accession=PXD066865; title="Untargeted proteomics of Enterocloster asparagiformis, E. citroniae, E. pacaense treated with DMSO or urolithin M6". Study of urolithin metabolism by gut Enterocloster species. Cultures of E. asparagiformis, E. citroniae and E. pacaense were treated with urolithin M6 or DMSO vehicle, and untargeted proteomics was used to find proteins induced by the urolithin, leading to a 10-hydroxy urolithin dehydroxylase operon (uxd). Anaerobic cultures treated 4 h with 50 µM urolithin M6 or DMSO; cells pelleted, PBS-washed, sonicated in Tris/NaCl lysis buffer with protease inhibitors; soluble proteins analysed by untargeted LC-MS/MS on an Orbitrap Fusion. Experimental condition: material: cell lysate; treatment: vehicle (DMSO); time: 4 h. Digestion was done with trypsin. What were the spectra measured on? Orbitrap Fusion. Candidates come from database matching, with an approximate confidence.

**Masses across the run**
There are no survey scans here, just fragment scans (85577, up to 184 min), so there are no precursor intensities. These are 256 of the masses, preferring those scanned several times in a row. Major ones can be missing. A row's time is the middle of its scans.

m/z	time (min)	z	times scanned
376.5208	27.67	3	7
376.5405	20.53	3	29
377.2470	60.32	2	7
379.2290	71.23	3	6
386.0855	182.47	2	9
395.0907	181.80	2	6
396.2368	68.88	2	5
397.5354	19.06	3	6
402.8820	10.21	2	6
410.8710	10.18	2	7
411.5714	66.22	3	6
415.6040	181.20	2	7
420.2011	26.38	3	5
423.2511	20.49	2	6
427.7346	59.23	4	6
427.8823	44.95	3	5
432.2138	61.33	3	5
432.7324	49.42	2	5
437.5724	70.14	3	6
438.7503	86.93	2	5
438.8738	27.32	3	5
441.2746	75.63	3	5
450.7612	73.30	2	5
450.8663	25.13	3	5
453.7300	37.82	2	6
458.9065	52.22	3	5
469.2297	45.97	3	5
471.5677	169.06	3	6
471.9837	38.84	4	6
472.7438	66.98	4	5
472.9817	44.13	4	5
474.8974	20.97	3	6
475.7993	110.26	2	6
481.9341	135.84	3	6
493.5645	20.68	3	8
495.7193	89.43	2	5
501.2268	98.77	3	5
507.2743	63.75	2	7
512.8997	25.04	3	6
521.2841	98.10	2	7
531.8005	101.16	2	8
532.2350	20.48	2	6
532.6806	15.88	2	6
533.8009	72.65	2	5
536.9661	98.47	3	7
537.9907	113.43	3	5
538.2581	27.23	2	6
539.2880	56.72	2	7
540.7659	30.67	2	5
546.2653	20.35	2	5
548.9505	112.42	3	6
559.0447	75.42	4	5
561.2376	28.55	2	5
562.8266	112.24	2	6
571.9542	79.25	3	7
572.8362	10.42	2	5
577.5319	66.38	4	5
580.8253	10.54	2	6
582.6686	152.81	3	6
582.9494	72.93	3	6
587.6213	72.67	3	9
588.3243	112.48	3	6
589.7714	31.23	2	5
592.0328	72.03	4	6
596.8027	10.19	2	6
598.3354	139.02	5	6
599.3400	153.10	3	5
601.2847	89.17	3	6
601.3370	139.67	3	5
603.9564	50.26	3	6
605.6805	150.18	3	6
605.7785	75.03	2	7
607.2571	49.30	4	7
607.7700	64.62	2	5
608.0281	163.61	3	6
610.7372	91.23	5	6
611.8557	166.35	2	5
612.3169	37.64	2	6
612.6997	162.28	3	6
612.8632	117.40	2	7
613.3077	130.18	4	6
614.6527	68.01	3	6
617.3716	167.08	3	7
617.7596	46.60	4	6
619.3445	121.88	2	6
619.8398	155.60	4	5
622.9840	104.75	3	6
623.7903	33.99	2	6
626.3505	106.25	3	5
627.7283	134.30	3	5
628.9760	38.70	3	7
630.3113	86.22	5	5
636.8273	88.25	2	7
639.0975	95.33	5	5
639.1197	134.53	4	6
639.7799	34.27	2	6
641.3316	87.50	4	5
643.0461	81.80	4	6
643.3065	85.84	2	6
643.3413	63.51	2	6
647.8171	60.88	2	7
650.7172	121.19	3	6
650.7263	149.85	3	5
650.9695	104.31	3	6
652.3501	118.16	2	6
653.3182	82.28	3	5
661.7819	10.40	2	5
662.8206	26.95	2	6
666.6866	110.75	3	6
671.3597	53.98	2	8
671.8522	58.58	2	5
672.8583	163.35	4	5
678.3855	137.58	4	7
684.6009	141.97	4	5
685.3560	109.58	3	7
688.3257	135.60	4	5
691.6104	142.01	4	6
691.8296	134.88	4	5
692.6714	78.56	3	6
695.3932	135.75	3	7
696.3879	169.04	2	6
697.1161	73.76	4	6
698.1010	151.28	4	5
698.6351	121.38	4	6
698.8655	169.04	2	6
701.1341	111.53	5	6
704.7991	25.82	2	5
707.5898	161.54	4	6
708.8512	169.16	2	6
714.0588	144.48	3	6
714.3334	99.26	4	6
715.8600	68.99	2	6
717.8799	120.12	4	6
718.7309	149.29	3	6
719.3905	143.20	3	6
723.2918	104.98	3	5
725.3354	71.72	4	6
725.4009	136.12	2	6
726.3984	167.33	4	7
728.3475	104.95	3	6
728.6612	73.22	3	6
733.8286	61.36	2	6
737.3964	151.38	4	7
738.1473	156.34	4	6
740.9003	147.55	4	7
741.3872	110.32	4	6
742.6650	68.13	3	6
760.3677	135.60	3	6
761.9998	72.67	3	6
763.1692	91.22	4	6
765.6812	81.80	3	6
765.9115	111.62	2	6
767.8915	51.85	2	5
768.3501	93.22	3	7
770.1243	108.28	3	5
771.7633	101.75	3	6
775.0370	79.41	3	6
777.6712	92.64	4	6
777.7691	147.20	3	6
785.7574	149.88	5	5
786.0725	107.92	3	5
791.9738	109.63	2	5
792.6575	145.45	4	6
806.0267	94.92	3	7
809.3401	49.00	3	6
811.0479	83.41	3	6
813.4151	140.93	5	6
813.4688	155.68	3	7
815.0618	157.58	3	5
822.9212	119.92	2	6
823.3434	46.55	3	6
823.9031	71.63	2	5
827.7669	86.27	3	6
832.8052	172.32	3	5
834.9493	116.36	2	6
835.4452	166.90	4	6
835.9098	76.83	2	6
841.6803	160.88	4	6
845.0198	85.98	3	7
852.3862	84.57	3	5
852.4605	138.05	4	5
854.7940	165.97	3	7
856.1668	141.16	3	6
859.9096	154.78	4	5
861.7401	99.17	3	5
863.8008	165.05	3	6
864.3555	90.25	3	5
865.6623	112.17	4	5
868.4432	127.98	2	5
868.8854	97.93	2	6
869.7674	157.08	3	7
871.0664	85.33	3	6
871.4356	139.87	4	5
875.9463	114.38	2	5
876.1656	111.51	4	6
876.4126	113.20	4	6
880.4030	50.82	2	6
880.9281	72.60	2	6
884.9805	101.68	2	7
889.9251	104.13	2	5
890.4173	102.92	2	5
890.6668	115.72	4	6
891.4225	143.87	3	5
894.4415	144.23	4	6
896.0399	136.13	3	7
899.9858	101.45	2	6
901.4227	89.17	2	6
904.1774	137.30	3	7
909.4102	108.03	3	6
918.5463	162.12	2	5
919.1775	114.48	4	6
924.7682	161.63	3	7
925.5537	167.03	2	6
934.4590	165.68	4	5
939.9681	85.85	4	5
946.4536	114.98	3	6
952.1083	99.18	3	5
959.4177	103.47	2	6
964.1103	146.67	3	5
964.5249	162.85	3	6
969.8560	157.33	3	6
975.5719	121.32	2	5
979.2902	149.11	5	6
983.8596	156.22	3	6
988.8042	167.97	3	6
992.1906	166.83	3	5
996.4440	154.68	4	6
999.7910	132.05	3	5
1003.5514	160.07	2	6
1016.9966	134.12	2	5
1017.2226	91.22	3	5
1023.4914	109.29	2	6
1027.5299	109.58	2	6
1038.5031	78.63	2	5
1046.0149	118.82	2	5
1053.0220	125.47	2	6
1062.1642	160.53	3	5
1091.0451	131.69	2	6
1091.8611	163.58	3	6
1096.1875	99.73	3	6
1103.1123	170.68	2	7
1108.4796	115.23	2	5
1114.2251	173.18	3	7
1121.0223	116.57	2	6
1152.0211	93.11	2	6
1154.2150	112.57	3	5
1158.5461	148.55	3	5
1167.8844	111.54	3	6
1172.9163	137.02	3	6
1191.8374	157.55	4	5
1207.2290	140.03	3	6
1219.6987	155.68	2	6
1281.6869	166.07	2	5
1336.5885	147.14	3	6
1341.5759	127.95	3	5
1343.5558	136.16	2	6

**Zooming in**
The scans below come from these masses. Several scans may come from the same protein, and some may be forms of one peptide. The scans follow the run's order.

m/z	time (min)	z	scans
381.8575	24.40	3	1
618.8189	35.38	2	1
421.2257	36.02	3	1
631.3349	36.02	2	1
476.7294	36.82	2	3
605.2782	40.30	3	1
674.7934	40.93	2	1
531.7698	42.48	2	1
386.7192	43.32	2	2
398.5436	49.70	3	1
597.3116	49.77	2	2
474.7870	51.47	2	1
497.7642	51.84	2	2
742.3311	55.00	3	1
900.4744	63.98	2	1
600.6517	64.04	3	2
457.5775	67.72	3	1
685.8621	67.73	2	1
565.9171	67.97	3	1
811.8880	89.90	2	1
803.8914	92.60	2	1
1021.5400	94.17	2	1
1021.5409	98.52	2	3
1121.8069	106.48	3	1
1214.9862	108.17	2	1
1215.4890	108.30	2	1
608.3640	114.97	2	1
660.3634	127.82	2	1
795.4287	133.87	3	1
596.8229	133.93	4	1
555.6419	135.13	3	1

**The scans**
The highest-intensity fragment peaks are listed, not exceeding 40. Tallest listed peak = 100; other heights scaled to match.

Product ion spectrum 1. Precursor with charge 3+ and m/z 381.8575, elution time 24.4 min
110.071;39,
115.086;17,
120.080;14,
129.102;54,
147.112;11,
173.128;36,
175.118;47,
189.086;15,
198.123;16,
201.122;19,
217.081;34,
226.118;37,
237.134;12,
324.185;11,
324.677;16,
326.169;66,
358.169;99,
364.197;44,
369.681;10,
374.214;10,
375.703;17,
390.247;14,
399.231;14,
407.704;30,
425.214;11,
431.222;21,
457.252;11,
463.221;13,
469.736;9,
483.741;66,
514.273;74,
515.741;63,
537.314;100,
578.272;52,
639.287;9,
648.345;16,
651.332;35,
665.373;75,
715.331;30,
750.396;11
Sequence: LSEVHGM(ox)AQR
Confidence: 0.99
Other contenders: none
Ions assigned: 358.17 -> y6^2, 514.27 -> y5-CH4SO, 483.74 -> y9-CH4SO^2, 326.17 -> y6-CH4SO^2, 515.74 -> y9^2, 578.27 -> y5, 175.12 -> y1, 110.07 -> immonium H, 173.13 -> a2, 651.33 -> y6-CH4SO, 407.70 -> y7^2, 715.33 -> y6, 201.12 -> b2, 375.70 -> y7-CH4SO^2, 463.22 -> y8-H2O^2, 457.25 -> y4-CH4SO, 750.40 -> y7-CH4SO, 374.21 -> y3

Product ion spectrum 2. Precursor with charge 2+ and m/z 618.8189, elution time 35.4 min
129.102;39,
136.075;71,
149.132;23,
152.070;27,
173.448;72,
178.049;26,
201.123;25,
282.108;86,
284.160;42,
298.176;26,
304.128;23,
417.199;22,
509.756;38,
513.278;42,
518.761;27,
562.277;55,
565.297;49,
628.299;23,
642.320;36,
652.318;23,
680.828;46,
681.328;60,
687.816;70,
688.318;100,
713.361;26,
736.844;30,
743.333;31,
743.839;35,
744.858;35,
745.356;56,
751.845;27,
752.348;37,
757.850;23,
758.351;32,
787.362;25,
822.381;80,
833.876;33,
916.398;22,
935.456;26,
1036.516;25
Sequence: ISTLSDEEKSK
Confidence: 0.90
Other contenders: none
Ions assigned: 822.38 -> y7, 562.28 -> y10^2, 284.16 -> b3-H2O, 129.10 -> y1-H2O, 509.76 -> y9-H2O^2, 518.76 -> y9^2, 201.12 -> b2, 1036.52 -> y9, 417.20 -> int. TLSD

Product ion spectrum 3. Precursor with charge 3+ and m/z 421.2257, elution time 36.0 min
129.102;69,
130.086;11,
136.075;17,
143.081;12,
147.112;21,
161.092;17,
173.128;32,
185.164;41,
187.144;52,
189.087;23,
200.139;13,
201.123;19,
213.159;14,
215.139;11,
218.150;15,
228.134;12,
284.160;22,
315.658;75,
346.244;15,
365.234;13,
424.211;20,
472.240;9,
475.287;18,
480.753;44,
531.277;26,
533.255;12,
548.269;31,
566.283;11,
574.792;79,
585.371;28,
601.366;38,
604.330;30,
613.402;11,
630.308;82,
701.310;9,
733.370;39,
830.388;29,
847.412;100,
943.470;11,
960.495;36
Sequence: ISTLNEEEKAK
Confidence: 0.99
Other contenders: none
Ions assigned: 847.41 -> y7, 574.79 -> y10^2, 129.10 -> y1-H2O, 187.14 -> int. TL-CO, 480.75 -> y8^2, 733.37 -> y6, 960.50 -> y8, 173.13 -> a2, 604.33 -> y5, 830.39 -> y7-NH3, 531.28 -> y9^2, 189.09 -> int. ST, 284.16 -> b3-H2O, 147.11 -> y1, 424.21 -> y7^2, 201.12 -> b2, 475.29 -> y4, 161.09 -> int. ST-CO, 218.15 -> y2, 346.24 -> y3, 200.14 -> y2-H2O, 228.13 -> int. LN, 566.28 -> y10-NH3^2, 215.14 -> int. TL, 130.09 -> y1-NH3, 943.47 -> y8-NH3, 472.24 -> y8-NH3^2

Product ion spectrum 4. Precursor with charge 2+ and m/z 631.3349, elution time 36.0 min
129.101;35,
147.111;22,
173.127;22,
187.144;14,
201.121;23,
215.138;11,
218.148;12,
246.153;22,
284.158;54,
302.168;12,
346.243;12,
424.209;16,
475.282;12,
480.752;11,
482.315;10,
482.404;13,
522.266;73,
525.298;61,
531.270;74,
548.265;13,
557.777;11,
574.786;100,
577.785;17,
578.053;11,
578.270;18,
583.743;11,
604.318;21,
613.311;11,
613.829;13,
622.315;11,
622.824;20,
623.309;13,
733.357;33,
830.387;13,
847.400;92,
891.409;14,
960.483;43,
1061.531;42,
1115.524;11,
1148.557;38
The same neutral mass as scan 3, at another charge and at about the same time. Shared peaks include scan 3's y5, y6, y7, y7^2, y8, y8^2, y9^2 and y10^2.
Sequence: ISTLNEEEKAK
Confidence: 0.99
Other contenders: none
Ions assigned: 574.79 -> y10^2, 847.40 -> y7, 531.27 -> y9^2, 522.27 -> y9-H2O^2, 284.16 -> b3-H2O, 960.48 -> y8, 1061.53 -> y9, 1148.56 -> y10, 129.10 -> y1-H2O, 733.36 -> y6, 201.12 -> b2, 173.13 -> a2, 147.11 -> y1, 604.32 -> y5, 622.82 -> p-NH3^2, 424.21 -> y7^2, 187.14 -> int. TL-CO, 830.39 -> y7-NH3, 218.15 -> y2, 346.24 -> y3, 302.17 -> b3, 475.28 -> y4, 622.32 -> p-H2O^2, 215.14 -> int. TL, 1115.52 -> b10, 480.75 -> y8^2

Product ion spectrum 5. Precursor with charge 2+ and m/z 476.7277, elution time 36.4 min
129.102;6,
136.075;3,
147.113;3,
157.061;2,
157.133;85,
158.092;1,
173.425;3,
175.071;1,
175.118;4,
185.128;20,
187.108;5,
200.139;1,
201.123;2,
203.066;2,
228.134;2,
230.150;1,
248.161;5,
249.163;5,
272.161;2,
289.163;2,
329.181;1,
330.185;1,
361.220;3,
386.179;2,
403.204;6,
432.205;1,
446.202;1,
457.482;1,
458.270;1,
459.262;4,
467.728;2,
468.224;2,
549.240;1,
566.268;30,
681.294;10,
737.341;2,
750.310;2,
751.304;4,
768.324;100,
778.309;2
Sequence: AISDYNNR
Confidence: 0.99
Other contenders: none
Ions assigned: 768.32 -> y6, 157.13 -> a2, 566.27 -> y4, 185.13 -> b2, 681.29 -> y5, 403.20 -> y3, 175.12 -> y1, 751.30 -> y6-NH3, 136.08 -> immonium Y, 203.07 -> int. SD, 272.16 -> b3, 386.18 -> y3-NH3, 750.31 -> y6-H2O, 289.16 -> y2, 201.12 -> int. IS, 158.09 -> y1-NH3, 549.24 -> y4-NH3, 175.07 -> int. SD-CO, 432.21 -> y7-H2O^2

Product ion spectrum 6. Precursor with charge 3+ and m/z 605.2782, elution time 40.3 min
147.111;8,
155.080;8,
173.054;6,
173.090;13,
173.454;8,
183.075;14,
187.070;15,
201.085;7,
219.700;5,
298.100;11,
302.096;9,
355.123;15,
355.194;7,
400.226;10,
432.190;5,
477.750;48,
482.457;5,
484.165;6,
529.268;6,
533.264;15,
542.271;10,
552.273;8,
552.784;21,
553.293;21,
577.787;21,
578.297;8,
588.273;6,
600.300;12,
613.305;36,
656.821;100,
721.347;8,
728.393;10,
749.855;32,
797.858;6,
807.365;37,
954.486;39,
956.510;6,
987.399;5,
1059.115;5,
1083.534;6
Sequence: EADGESAAEPEKAEAPGR
Confidence: 0.99
Other contenders: none
Ions assigned: 656.82 -> y13^2, 477.75 -> y9^2, 954.49 -> y9, 807.37 -> y16^2, 613.31 -> y12^2, 749.86 -> y15^2, 577.79 -> y11^2, 187.07 -> int. AD, 355.12 -> b4-H2O, 533.26 -> y10-H2O^2, 183.08 -> b2-H2O, 173.09 -> a2, 600.30 -> y6, 298.10 -> b3-H2O, 400.23 -> y4, 542.27 -> y10^2, 728.39 -> y7, 302.10 -> int. DGE, 721.35 -> y14^2, 155.08 -> int. PG, 355.19 -> int. PEK, 201.09 -> b2, 529.27 -> y5, 1083.53 -> y10, 173.05 -> int. DG, 484.17 -> b5-H2O

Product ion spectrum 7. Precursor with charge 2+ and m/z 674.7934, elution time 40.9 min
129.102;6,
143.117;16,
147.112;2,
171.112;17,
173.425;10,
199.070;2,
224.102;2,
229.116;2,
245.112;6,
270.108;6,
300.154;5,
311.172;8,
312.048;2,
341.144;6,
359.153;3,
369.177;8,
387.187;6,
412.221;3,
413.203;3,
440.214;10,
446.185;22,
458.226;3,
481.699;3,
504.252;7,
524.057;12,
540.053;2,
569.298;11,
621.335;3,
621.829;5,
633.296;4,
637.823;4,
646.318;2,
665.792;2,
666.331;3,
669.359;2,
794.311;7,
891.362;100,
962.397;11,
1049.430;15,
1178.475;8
Sequence: AVESAPC[+58.0055]EGGSAGR
Confidence: 0.90
Other contenders: none
Ions assigned: 891.36 -> y9, 446.19 -> y9^2, 171.11 -> b2, 143.12 -> a2, 1049.43 -> y11, 962.40 -> y10, 440.21 -> b5-H2O, 1178.48 -> y12, 369.18 -> b4-H2O, 504.25 -> y6, 794.31 -> y8, 387.19 -> b4, 300.15 -> b3, 633.30 -> y7, 481.70 -> y10^2, 458.23 -> b5, 665.79 -> p-H2O^2, 229.12 -> int. VE

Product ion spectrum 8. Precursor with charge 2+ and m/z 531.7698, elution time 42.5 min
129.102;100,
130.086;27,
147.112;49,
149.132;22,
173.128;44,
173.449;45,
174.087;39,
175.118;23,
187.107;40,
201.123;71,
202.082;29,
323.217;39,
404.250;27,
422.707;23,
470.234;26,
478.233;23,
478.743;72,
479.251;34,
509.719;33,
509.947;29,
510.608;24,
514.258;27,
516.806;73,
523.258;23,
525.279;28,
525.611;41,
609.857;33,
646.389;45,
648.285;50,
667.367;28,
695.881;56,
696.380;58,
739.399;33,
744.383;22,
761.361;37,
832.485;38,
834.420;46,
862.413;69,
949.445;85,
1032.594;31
Relative to scan 4, this peptide measures about 199.13 Da lighter. Shared peaks include scan 4's b2 and y1. Shifted by that mass: that scan's y7 to 648.29 (y5 here), y8 to 761.36 (y6 here), y9 to 862.41 (y7 here), y10 to 949.45 (y8 here).
Sequence: ISTLNEEEK
Confidence: 0.95
Other contenders: none
Ions assigned: 129.10 -> y1-H2O, 949.45 -> y8, 201.12 -> b2, 862.41 -> y7, 648.29 -> y5, 147.11 -> y1, 173.13 -> a2, 761.36 -> y6, 130.09 -> y1-NH3, 422.71 -> y7-H2O^2, 523.26 -> p-NH3^2

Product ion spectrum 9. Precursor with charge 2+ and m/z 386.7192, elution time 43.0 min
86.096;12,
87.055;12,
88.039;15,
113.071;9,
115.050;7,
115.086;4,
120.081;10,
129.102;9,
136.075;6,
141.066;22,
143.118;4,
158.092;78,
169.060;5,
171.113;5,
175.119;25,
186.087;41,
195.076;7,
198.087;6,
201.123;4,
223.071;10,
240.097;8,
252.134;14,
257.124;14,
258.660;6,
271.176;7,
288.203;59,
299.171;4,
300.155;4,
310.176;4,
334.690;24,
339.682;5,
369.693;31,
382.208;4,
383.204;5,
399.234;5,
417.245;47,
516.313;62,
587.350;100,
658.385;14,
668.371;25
Sequence: NAAVELR
Confidence: 0.99
Other contenders: none
Ions assigned: 587.35 -> y5, 158.09 -> a2, 516.31 -> y4, 288.20 -> y2, 417.25 -> y3, 186.09 -> b2, 175.12 -> y1, 257.12 -> b3, 658.39 -> y6, 87.06 -> a1, 86.10 -> immonium L/I, 240.10 -> b3-NH3, 271.18 -> y2-NH3, 258.66 -> y4^2, 169.06 -> b2-NH3, 399.23 -> y3-H2O, 171.11 -> int. AV, 143.12 -> int. AV-CO, 300.16 -> int. AVE

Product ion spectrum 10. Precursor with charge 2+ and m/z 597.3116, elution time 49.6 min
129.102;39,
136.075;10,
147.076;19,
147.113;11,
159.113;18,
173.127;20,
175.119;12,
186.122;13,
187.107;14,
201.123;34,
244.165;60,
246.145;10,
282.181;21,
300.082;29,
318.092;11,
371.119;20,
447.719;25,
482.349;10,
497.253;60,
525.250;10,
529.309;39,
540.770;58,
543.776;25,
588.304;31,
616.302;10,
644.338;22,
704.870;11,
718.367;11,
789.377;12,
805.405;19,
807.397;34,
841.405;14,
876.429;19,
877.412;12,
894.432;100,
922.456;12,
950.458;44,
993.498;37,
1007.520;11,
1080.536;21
Sequence: LSVSYDREPK
Confidence: 0.99
Other contenders: none
Ions assigned: 894.43 -> y7, 497.25 -> y8^2, 244.17 -> y2, 540.77 -> y9^2, 950.46 -> b8, 129.10 -> y1-H2O, 529.31 -> y4, 993.50 -> y8, 201.12 -> b2, 807.40 -> y6, 588.30 -> p-H2O^2, 447.72 -> y7^2, 644.34 -> y5, 282.18 -> b3-H2O, 1080.54 -> y9, 173.13 -> a2, 876.43 -> y7-H2O, 159.11 -> int. SV-CO, 187.11 -> int. SV, 877.41 -> y7-NH3, 922.46 -> a8, 147.11 -> y1, 136.08 -> immonium Y

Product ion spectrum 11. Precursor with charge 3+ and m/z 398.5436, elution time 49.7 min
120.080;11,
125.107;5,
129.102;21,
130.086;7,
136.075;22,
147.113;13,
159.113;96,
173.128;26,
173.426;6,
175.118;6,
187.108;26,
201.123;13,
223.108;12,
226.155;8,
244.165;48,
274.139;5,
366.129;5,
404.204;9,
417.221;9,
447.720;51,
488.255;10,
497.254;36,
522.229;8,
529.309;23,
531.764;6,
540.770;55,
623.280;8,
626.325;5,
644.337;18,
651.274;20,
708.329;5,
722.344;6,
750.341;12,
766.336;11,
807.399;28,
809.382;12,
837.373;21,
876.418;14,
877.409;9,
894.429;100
Same neutral mass as scan 10, at another charge and at about the same time. Recurring here: that scan's y2, y4, y5, y6, y7, y7^2, y8^2 and y9^2.
Sequence: LSVSYDREPK
Confidence: 0.99
Other contenders: none
Ions assigned: 894.43 -> y7, 540.77 -> y9^2, 447.72 -> y7^2, 244.17 -> y2, 497.25 -> y8^2, 807.40 -> y6, 173.13 -> a2, 187.11 -> y3^2, 529.31 -> y4, 136.08 -> immonium Y, 129.10 -> y1-H2O, 644.34 -> y5, 876.42 -> y7-H2O, 201.12 -> b2, 147.11 -> y1, 404.20 -> y6^2, 877.41 -> y7-NH3, 226.16 -> y2-H2O, 522.23 -> int. SYDR, 130.09 -> y1-NH3, 531.76 -> y9-H2O^2, 626.33 -> y5-H2O, 274.14 -> int. SVS, 366.13 -> int. SYD

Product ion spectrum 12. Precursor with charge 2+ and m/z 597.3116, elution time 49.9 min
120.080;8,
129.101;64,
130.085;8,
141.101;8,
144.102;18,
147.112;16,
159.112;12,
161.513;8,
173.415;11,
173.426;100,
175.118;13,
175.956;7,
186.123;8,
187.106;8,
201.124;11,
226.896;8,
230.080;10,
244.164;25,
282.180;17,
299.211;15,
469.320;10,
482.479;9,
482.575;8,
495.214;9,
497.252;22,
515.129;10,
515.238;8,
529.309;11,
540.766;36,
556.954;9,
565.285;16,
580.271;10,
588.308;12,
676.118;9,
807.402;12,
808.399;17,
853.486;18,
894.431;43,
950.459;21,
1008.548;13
Same precursor as scan 10 and at about the same time. Shared peaks include that scan's b8, y1, y2, y4, y6, y7, y8^2 and y9^2.
Sequence: LSVSYDREPK
Confidence: 0.99
Other contenders: none
Ions assigned: 129.10 -> y1-H2O, 894.43 -> y7, 540.77 -> y9^2, 244.16 -> y2, 497.25 -> y8^2, 950.46 -> b8, 282.18 -> b3-H2O, 147.11 -> y1, 807.40 -> y6, 588.31 -> p-H2O^2, 201.12 -> b2, 529.31 -> y4, 130.09 -> y1-NH3

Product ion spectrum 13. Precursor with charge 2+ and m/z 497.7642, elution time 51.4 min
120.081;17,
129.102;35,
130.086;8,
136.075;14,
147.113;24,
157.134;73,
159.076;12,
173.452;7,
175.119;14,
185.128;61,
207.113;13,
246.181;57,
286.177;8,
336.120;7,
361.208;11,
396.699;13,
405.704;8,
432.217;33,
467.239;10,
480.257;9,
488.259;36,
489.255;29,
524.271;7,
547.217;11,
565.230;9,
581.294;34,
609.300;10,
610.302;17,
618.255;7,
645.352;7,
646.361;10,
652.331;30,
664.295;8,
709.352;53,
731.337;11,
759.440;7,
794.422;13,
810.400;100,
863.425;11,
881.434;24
Sequence: LATGAGYDVK
Confidence: 0.99
Other contenders: none
Ions assigned: 810.40 -> y8, 157.13 -> a2, 185.13 -> b2, 246.18 -> y2, 709.35 -> y7, 129.10 -> y1-H2O, 581.29 -> y5, 432.22 -> y9-H2O^2, 652.33 -> y6, 489.26 -> p-NH3^2, 147.11 -> y1, 881.43 -> y9, 136.08 -> immonium Y, 396.70 -> y8-H2O^2, 159.08 -> int. TG, 863.43 -> y9-H2O, 731.34 -> b8-H2O, 361.21 -> y3, 286.18 -> b3, 405.70 -> y8^2, 130.09 -> y1-NH3, 336.12 -> int. GYD, 524.27 -> y4

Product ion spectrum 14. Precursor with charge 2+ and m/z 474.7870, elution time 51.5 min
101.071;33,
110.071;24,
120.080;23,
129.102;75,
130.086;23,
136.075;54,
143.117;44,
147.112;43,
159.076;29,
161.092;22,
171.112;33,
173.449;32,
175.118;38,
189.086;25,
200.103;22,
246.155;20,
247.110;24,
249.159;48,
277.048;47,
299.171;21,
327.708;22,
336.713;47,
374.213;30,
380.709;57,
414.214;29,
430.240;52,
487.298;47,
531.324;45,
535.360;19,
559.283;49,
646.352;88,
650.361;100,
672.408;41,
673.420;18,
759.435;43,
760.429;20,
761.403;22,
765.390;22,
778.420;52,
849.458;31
Sequence: YLHFLKK
Confidence: 0.95
Other contenders: none
Ions assigned: 129.10 -> y1-H2O, 136.08 -> immonium Y, 249.16 -> a2, 336.71 -> y5^2, 147.11 -> y1, 414.21 -> b3, 110.07 -> immonium H, 130.09 -> y1-NH3, 120.08 -> immonium F, 535.36 -> y4
Probable co-eluting peptide: VAQYLQAR [z=2] - 171.11 -> b2, 175.12 -> y1, 246.16 -> y2, 299.17 -> b3, 374.21 -> y3, 487.30 -> y4, 650.36 -> y5, 778.42 -> y6, 849.46 -> y7

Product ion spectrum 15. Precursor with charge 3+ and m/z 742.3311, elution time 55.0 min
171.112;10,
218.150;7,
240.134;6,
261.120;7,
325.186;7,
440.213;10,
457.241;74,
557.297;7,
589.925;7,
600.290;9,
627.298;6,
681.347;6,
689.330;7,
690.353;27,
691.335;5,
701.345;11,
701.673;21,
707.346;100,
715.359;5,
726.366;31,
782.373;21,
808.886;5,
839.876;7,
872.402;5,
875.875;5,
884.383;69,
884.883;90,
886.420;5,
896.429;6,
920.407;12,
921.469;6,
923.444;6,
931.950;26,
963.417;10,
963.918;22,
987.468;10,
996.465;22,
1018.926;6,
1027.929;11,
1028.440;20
Sequence: AVESAPC[+58.0055]EGGSAGRDGVYGGEAK
Confidence: 0.60
Other contenders: none
Ions assigned: 884.88 -> y18^2 isotope, 884.38 -> y18^2, 963.92 -> y20^2 isotope, 1028.44 -> y21^2 isotope, 1027.93 -> y21^2, 963.42 -> y20^2, 171.11 -> b2, 440.21 -> b5-H2O, 218.15 -> y2, 1018.93 -> y21-H2O^2, 875.88 -> y18-NH3^2

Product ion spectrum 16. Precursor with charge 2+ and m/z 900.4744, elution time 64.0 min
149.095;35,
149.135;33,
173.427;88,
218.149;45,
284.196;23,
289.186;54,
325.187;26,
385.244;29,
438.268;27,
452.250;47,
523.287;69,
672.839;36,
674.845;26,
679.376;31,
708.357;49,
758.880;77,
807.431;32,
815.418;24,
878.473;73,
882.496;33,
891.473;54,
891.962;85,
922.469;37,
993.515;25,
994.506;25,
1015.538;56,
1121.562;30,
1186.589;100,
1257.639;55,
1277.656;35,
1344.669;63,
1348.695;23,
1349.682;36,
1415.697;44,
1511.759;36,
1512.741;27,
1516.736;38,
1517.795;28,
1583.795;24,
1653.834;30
Sequence: GLITASAGNHAQGVAYAAK
Confidence: 0.99
Other contenders: none
Ions assigned: 1186.59 -> y12, 891.96 -> p-NH3^2, 758.88 -> y16^2, 878.47 -> y9, 523.29 -> y5, 1344.67 -> y14, 1015.54 -> y10, 1257.64 -> y13, 289.19 -> y3, 891.47 -> p-H2O^2, 708.36 -> y15^2, 452.25 -> y4, 218.15 -> y2, 1415.70 -> y15, 1516.74 -> y16, 922.47 -> b10, 1511.76 -> b16, 672.84 -> y14^2, 1277.66 -> b14, 807.43 -> y8, 679.38 -> y7, 1121.56 -> b12, 1653.83 -> b18, 385.24 -> b4, 438.27 -> b5-H2O, 674.85 -> b15^2, 993.52 -> b11, 815.42 -> y17^2, 1348.70 -> b15, 284.20 -> b3

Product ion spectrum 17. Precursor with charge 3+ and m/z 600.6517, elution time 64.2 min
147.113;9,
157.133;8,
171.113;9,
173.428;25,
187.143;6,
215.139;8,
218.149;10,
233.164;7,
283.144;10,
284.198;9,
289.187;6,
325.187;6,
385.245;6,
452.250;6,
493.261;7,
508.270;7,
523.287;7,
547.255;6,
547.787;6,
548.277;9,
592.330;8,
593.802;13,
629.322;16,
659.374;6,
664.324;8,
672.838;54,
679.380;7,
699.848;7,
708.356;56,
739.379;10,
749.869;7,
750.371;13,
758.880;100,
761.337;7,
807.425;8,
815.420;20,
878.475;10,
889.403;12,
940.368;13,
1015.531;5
The same neutral mass as scan 16, at another charge and at about the same time. The peaks in common include scan 16's y5, y7, y9, y10, y14^2, y15^2, y16^2 and y17^2.
Sequence: GLITASAGNHAQGVAYAAK
Confidence: 0.99
Other contenders: none
Ions assigned: 758.88 -> y16^2, 708.36 -> y15^2, 672.84 -> y14^2, 815.42 -> y17^2, 629.32 -> y13^2, 593.80 -> y12^2, 750.37 -> y16-NH3^2, 878.48 -> y9, 218.15 -> y2, 147.11 -> y1, 171.11 -> b2, 284.20 -> b3, 215.14 -> int. IT, 664.32 -> y14-NH3^2, 679.38 -> y7, 699.85 -> y15-NH3^2, 749.87 -> y16-H2O^2, 523.29 -> y5, 508.27 -> y10^2, 385.25 -> b4, 187.14 -> int. IT-CO, 289.19 -> y3, 452.25 -> y4, 1015.53 -> y10

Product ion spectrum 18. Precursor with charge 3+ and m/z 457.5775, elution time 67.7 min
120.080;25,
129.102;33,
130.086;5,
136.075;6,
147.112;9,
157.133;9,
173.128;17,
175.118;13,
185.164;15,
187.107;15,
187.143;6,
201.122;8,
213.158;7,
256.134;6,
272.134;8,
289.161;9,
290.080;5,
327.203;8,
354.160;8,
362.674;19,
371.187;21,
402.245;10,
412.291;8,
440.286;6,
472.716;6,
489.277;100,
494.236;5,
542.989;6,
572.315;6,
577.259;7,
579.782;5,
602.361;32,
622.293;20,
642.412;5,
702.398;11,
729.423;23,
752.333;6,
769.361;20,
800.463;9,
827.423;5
Sequence: LEHNQFISINR
Confidence: 0.99
Other contenders: none
Ions assigned: 489.28 -> y4, 602.36 -> y5, 120.08 -> immonium F, 622.29 -> b5, 769.36 -> b6, 173.13 -> int. IS-CO, 175.12 -> y1, 402.25 -> y3, 289.16 -> y2, 201.12 -> int. IS, 272.13 -> y2-NH3, 752.33 -> b6-NH3, 494.24 -> b4

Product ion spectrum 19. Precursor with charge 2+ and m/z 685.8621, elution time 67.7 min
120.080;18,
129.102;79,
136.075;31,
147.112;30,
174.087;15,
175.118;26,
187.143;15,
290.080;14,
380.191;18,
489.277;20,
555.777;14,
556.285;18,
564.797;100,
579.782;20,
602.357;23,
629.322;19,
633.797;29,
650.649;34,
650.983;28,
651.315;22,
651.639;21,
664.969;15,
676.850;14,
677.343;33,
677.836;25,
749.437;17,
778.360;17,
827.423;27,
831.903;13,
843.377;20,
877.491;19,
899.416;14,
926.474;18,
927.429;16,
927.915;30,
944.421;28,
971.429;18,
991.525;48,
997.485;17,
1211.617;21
Same neutral mass as scan 18, in a different charge state and at about the same time. The peaks in common include scan 18's y1, y4 and y5.
Sequence: LEHNQFISINR
Confidence: 0.99
Other contenders: none
Ions assigned: 564.80 -> y9^2, 991.53 -> y8, 677.34 -> p-NH3^2, 175.12 -> y1, 602.36 -> y5, 489.28 -> y4, 629.32 -> y10^2, 877.49 -> y7, 120.08 -> immonium F, 556.29 -> y9-NH3^2, 380.19 -> b3, 749.44 -> y6, 676.85 -> p-H2O^2

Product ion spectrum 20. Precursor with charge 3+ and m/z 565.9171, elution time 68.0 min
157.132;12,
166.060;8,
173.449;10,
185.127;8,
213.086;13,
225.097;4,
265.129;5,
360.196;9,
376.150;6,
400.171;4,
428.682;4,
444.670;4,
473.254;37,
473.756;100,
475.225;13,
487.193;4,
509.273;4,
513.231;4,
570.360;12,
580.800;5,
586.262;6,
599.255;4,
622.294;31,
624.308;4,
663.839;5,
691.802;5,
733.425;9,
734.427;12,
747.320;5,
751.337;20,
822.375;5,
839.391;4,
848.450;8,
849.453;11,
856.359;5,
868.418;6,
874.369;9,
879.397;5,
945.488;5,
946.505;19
Sequence: SHFDVSGSGAEFDNAR
Confidence: 0.99
Other contenders: none
Ions assigned: 622.29 -> y5, 751.34 -> y6, 475.23 -> y4, 360.20 -> y3, 874.37 -> b9, 586.26 -> b5, 822.38 -> y7, 879.40 -> y8, 856.36 -> b9-H2O, 225.10 -> b2, 487.19 -> b4, 428.68 -> b9-H2O^2, 400.17 -> b8-H2O^2

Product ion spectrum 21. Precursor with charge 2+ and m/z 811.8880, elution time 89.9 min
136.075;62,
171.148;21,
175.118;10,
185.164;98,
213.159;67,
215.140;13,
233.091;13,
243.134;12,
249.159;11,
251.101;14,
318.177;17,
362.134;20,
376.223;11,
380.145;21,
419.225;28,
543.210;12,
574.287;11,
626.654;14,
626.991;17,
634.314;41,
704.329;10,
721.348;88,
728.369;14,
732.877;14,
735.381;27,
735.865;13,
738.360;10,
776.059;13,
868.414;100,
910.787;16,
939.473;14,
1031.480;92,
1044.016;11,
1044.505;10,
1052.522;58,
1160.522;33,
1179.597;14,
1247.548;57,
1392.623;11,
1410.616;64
Sequence: LVYSEYFSSQTGNK
Confidence: 0.99
Other contenders: none
Ions assigned: 868.41 -> y8, 185.16 -> a2, 1031.48 -> y9, 721.35 -> y7, 213.16 -> b2, 1410.62 -> y12, 136.08 -> immonium Y, 1247.55 -> y11, 634.31 -> y6, 1160.52 -> y10, 419.23 -> y4, 380.15 -> int. YSE, 362.13 -> int. YSE-H2O, 318.18 -> y3, 251.10 -> int. YS, 233.09 -> int. YS-H2O, 543.21 -> int. YSEY, 574.29 -> b5-H2O, 376.22 -> b3

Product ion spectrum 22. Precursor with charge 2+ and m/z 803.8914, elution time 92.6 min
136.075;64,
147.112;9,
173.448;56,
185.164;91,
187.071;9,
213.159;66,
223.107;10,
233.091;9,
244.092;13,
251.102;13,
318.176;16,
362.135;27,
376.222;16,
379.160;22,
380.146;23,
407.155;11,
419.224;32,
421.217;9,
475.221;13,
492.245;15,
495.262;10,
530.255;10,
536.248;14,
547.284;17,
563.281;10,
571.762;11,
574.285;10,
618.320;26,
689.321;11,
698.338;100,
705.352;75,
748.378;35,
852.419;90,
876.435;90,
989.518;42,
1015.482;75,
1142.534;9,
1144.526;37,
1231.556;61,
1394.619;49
Sequence: LVYSEYFSAQTGNK
Confidence: 0.99
Other contenders: none
Ions assigned: 185.16 -> a2, 852.42 -> y8, 705.35 -> y7, 1015.48 -> y9, 213.16 -> b2, 136.08 -> immonium Y, 1231.56 -> y11, 1394.62 -> y12, 1144.53 -> y10, 419.22 -> y4, 362.14 -> int. YSE-H2O, 618.32 -> y6, 380.15 -> int. YSE, 547.28 -> y5, 376.22 -> b3, 318.18 -> y3, 251.10 -> int. YS, 223.11 -> int. YS-CO, 574.29 -> b5-H2O, 530.26 -> y5-NH3, 233.09 -> int. YS-H2O, 147.11 -> y1

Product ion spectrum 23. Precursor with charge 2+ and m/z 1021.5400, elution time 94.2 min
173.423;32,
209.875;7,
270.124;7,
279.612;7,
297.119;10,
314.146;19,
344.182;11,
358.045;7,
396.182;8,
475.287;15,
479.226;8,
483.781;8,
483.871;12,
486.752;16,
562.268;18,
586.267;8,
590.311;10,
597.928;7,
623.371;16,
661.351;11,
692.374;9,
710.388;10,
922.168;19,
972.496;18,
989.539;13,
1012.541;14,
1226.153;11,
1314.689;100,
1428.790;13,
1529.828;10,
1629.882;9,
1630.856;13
Sequence: QGQVTTLPEVNTIADGTAVK
Confidence: 0.90
Other contenders: none
Ions assigned: 1314.69 -> y13, 314.15 -> b3, 972.50 -> y10-NH3, 486.75 -> y10-NH3^2, 475.29 -> y5, 1012.54 -> p-H2O^2, 661.35 -> y7, 590.31 -> y6, 297.12 -> b3-NH3, 710.39 -> b7-H2O, 1629.88 -> y16

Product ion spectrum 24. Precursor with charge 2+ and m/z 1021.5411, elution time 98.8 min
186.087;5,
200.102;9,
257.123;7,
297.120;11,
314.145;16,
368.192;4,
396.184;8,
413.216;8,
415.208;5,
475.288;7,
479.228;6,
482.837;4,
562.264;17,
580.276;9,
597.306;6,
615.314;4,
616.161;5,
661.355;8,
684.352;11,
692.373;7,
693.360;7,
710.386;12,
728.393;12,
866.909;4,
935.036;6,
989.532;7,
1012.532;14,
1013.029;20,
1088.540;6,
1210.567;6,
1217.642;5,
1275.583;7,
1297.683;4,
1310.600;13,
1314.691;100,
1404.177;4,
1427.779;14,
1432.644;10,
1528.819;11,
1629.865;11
The same precursor as scan 23, but 5 min later. The peaks in common include that scan's b3, y5, y7, y13 and y16.
Sequence: QGQVTTLPEVNTIADGTAVK
Confidence: 0.99
Other contenders: none
Ions assigned: 1314.69 -> y13, 1013.03 -> p-NH3^2, 314.15 -> b3, 1427.78 -> y14, 1012.53 -> p-H2O^2, 710.39 -> b7-H2O, 728.39 -> b7, 297.12 -> b3-NH3, 1528.82 -> y15, 1629.87 -> y16, 413.22 -> b4, 661.36 -> y7, 396.18 -> b4-NH3, 989.53 -> y10, 475.29 -> y5, 597.31 -> b6-H2O, 186.09 -> b2, 1217.64 -> y12, 1297.68 -> y13-NH3, 615.31 -> b6

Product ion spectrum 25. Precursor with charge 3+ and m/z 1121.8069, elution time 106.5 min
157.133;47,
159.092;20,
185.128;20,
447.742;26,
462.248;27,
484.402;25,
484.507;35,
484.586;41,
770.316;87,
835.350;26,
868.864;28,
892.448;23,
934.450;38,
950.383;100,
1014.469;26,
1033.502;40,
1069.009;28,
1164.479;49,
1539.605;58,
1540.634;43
Sequence: AISDYNNRVGEWSEDSPDYDVDEEDTWR isolated at M+1
Confidence: 0.90
Other contenders: none
Ions assigned: 950.38 -> y7, 770.32 -> y12^2, 1539.61 -> y12, 1164.48 -> y9, 157.13 -> a2, 1033.50 -> b9, 934.45 -> b8, 868.86 -> b15^2, 462.25 -> y3, 835.35 -> y6, 159.09 -> immonium W, 185.13 -> b2

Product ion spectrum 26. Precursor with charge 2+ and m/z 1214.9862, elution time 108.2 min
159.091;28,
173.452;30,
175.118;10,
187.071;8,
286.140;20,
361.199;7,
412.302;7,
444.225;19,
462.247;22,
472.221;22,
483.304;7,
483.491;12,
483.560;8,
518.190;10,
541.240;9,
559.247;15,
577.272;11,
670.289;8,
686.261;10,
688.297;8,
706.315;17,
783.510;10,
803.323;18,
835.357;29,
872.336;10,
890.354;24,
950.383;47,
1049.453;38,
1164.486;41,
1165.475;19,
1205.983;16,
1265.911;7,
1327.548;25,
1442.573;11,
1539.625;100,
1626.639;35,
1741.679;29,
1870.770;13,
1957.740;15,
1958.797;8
Sequence: VGEWSEDSPDYDVDEEDTWR
Confidence: 0.99
Other contenders: none
Ions assigned: 1539.63 -> y12, 950.38 -> y7, 1164.49 -> y9, 1049.45 -> y8, 1626.64 -> y13, 835.36 -> y6, 1741.68 -> y14, 159.09 -> immonium W, 1327.55 -> y10, 890.35 -> b8, 472.22 -> b4, 462.25 -> y3, 286.14 -> b3, 444.23 -> a4, 803.32 -> b7, 706.32 -> y5, 1205.98 -> p-H2O^2, 1957.74 -> y16, 559.25 -> b5, 577.27 -> y4, 1442.57 -> y11, 518.19 -> int. WSED, 872.34 -> b8-H2O, 175.12 -> y1, 541.24 -> b5-H2O, 688.30 -> b6, 187.07 -> int. GE, 670.29 -> b6-H2O, 361.20 -> y2

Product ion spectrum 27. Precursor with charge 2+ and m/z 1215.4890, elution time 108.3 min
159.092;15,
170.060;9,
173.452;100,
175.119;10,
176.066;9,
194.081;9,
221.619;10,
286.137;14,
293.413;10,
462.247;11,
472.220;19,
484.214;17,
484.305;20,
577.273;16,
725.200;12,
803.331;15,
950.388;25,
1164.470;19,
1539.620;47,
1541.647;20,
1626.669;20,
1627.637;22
Sequence: VGEWSEDSPDYDVDEEDTWR isolated at M+1
Confidence: 0.90
Other contenders: none
Ions assigned: 1539.62 -> y12, 950.39 -> y7, 1626.67 -> y13, 1164.47 -> y9, 472.22 -> b4, 577.27 -> y4, 159.09 -> immonium W, 803.33 -> b7, 286.14 -> b3, 462.25 -> y3, 175.12 -> y1

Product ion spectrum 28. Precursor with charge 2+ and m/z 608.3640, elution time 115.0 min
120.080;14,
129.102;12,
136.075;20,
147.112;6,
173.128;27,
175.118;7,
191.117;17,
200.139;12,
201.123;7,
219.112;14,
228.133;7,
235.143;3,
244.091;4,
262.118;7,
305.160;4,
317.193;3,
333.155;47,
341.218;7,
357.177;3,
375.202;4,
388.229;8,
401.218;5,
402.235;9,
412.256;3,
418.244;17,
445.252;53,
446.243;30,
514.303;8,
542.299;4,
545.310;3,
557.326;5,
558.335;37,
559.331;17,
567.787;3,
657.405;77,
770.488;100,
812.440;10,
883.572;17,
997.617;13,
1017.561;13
Sequence: AFNIIVLGAAAR
Confidence: 0.99
Other contenders: none
Ions assigned: 770.49 -> y8, 657.41 -> y7, 445.25 -> y5, 333.16 -> b3, 558.34 -> y6, 446.24 -> b4, 418.24 -> a4, 883.57 -> y9, 191.12 -> a2, 219.11 -> b2, 120.08 -> immonium F, 997.62 -> y10, 200.14 -> int. NI-CO, 388.23 -> y4, 228.13 -> int. NI, 175.12 -> y1, 262.12 -> int. FN, 341.22 -> int. NII, 542.30 -> b5-NH3, 305.16 -> a3, 375.20 -> int. FNI, 317.19 -> y3

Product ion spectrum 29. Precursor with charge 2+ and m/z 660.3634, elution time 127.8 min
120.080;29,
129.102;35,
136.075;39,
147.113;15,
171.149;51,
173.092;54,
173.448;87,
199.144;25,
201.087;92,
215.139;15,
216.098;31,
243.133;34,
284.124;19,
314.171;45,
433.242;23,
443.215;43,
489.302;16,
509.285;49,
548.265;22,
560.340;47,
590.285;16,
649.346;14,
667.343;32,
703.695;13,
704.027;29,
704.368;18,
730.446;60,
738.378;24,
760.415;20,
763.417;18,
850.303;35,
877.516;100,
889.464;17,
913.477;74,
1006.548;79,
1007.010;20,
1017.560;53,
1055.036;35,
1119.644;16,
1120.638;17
Sequence: EALEPGIKFTSK
Confidence: 0.60
Other contenders: none
Ions assigned: 877.52 -> y8, 201.09 -> b2, 1006.55 -> y9, 173.09 -> a2, 314.17 -> b3, 443.22 -> b4, 129.10 -> y1-H2O, 120.08 -> immonium F, 284.12 -> int. EPG, 1120.64 -> y10 isotope, 1119.64 -> y10, 147.11 -> y1

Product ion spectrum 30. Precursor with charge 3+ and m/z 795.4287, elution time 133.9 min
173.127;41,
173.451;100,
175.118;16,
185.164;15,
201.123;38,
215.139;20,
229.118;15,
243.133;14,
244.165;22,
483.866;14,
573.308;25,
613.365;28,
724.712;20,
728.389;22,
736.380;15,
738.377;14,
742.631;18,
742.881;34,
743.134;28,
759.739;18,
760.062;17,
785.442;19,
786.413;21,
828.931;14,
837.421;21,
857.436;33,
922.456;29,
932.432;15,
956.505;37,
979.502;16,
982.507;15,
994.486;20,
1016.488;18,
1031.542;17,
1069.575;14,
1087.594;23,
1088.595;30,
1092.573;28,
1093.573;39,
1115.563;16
Sequence: TVIDIWKDTDKIVEDLPVER
Confidence: 0.90
Other contenders: none
Ions assigned: 173.13 -> a2, 201.12 -> b2, 956.51 -> y8, 857.44 -> y7, 1092.57 -> y18^2, 613.37 -> y5, 728.39 -> b6, 175.12 -> y1, 982.51 -> b17-H2O^2, 1069.58 -> y9, 828.93 -> b14^2

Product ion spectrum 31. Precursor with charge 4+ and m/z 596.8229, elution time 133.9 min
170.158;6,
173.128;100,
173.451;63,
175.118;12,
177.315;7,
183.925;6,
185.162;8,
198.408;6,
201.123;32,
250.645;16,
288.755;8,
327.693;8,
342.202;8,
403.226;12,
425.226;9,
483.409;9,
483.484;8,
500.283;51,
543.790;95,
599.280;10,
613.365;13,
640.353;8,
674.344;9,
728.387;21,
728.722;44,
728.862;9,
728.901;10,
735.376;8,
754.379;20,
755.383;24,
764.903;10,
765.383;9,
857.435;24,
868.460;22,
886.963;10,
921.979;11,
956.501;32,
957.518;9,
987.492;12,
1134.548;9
The same neutral mass as scan 30, at another charge and at about the same time. Shared peaks include scan 30's b2, b6, y1, y5, y7 and y8.
Sequence: TVIDIWKDTDKIVEDLPVER
Confidence: 0.99
Other contenders: none
Ions assigned: 173.13 -> a2, 500.28 -> y4, 728.72 -> y18^3, 956.50 -> y8, 201.12 -> b2, 857.44 -> y7, 728.39 -> b6, 250.65 -> y4^2, 613.37 -> y5, 403.23 -> y3, 175.12 -> y1, 921.98 -> y15^2, 764.90 -> y13^2, 342.20 -> int. IDI

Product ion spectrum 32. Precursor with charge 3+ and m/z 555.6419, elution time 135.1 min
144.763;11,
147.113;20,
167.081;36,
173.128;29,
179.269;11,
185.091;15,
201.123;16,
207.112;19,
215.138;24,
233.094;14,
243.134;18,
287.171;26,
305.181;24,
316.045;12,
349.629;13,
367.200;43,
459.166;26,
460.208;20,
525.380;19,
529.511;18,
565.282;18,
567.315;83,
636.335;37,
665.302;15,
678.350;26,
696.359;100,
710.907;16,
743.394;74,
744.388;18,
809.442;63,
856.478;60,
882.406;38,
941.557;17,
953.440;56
Sequence: DSEKLLGILESIGYK
Confidence: 0.99
Other contenders: none
Ions assigned: 696.36 -> y6, 567.32 -> y5, 743.39 -> b7, 809.44 -> y7, 856.48 -> b8, 367.20 -> y3, 173.13 -> int. SI-CO, 678.35 -> y6-H2O, 215.14 -> int. LE-CO, 460.21 -> b4, 147.11 -> y1, 243.13 -> int. LE, 201.12 -> int. SI

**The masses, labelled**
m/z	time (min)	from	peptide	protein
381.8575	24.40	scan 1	LSEVHGM(ox)AQR	Indolepyruvate ferredoxin oxidoreductase beta subunit (A0A3E2VBB1)
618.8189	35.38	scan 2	ISTLSDEEKSK	a variant or close relative of ilvA
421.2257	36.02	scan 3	ISTLNEEEKAK	ilvA
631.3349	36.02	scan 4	ISTLNEEEKAK	ilvA
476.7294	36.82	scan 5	AISDYNNR	Cell wall-binding repeat protein (C0D8M3)
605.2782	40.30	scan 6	EADGESAAEPEKAEAPGR	Uncharacterized protein (C0D311)
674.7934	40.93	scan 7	AVESAPC[+58.0055]EGGSAGR	Uncharacterized protein (C0D311)
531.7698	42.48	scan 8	ISTLNEEEK	ilvA
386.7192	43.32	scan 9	NAAVELR	ilvA
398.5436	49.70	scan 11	LSVSYDREPK	Cell wall-binding repeat protein (C0D8M3)
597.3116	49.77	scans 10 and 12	LSVSYDREPK	Cell wall-binding repeat protein (C0D8M3)
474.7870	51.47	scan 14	YLHFLKK	Indolepyruvate ferredoxin oxidoreductase beta subunit (A0A3E2VBB1)
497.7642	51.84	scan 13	LATGAGYDVK	Indolepyruvate ferredoxin oxidoreductase beta subunit (A0A3E2VBB1)
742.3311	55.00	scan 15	AVESAPC[+58.0055]EGGSAGRDGVYGGEAK (uncertain)	Uncharacterized protein (C0D311), if the peptide is right
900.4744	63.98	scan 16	GLITASAGNHAQGVAYAAK	ilvA
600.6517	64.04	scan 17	GLITASAGNHAQGVAYAAK	ilvA
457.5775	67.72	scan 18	LEHNQFISINR	ilvA
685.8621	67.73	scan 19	LEHNQFISINR	ilvA
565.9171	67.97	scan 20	SHFDVSGSGAEFDNAR	Cell wall-binding repeat protein (C0D8M3)
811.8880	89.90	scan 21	LVYSEYFSSQTGNK	ilvA
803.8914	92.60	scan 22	LVYSEYFSAQTGNK	a variant or close relative of ilvA
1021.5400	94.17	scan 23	QGQVTTLPEVNTIADGTAVK	ilvA
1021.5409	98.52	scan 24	QGQVTTLPEVNTIADGTAVK	ilvA
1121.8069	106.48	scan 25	AISDYNNRVGEWSEDSPDYDVDEEDTWR isolated at M+1	Cell wall-binding repeat protein (C0D8M3)
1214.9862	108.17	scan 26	VGEWSEDSPDYDVDEEDTWR	Cell wall-binding repeat protein (C0D8M3)
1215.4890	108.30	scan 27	VGEWSEDSPDYDVDEEDTWR isolated at M+1	Cell wall-binding repeat protein (C0D8M3)
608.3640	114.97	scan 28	AFNIIVLGAAAR	Indolepyruvate ferredoxin oxidoreductase beta subunit (A0A3E2VBB1)
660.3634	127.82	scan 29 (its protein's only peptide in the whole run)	EALEPGIKFTSK (uncertain)	YeiH family protein (A0ABV1D8C9), if the peptide is right (rests on one peptide)
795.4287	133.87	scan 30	TVIDIWKDTDKIVEDLPVER	miaB
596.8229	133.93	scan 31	TVIDIWKDTDKIVEDLPVER	miaB
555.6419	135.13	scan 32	DSEKLLGILESIGYK	miaB

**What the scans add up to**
- Scans 1, 13, 14 and 28: 4 peptides of Indolepyruvate ferredoxin oxidoreductase beta subunit (ABID13_003270, A0A3E2VBB1, Enterocloster citroniae). These scans cover residues 26-45, 83-89 and 143-154 of its 191 residues.
- Scans 2, 3, 4, 8, 9, 16, 17, 18, 19, 21, 22, 23 and 24: 9 peptides of threonine ammonia-lyase (ilvA, A0ABV1DEB0, Enterocloster hominis) or of its close relatives.
- Scans 5, 10, 11, 12, 20, 25, 26 and 27: 5 peptides of Cell wall-binding repeat protein (CLOSTASPAR_05622, C0D8M3, [Clostridium] asparagiforme). These scans cover residues 43-52, 109-124 and 207-234 of its 357 residues.
- Scans 6 and 7: 2 peptides of Uncharacterized protein (CLOSTASPAR_03651, C0D311, [Clostridium] asparagiforme). These scans cover residues 70-101 of its 302 residues. Scan 15 may belong here too.
- Scans 30, 31 and 32: 2 peptides of tRNA-2-methylthio-N(6)-dimethylallyladenosine synthase (miaB, C0D0S8, [Clostridium] asparagiforme). These scans cover residues 63-77 and 174-193 of its 378 residues.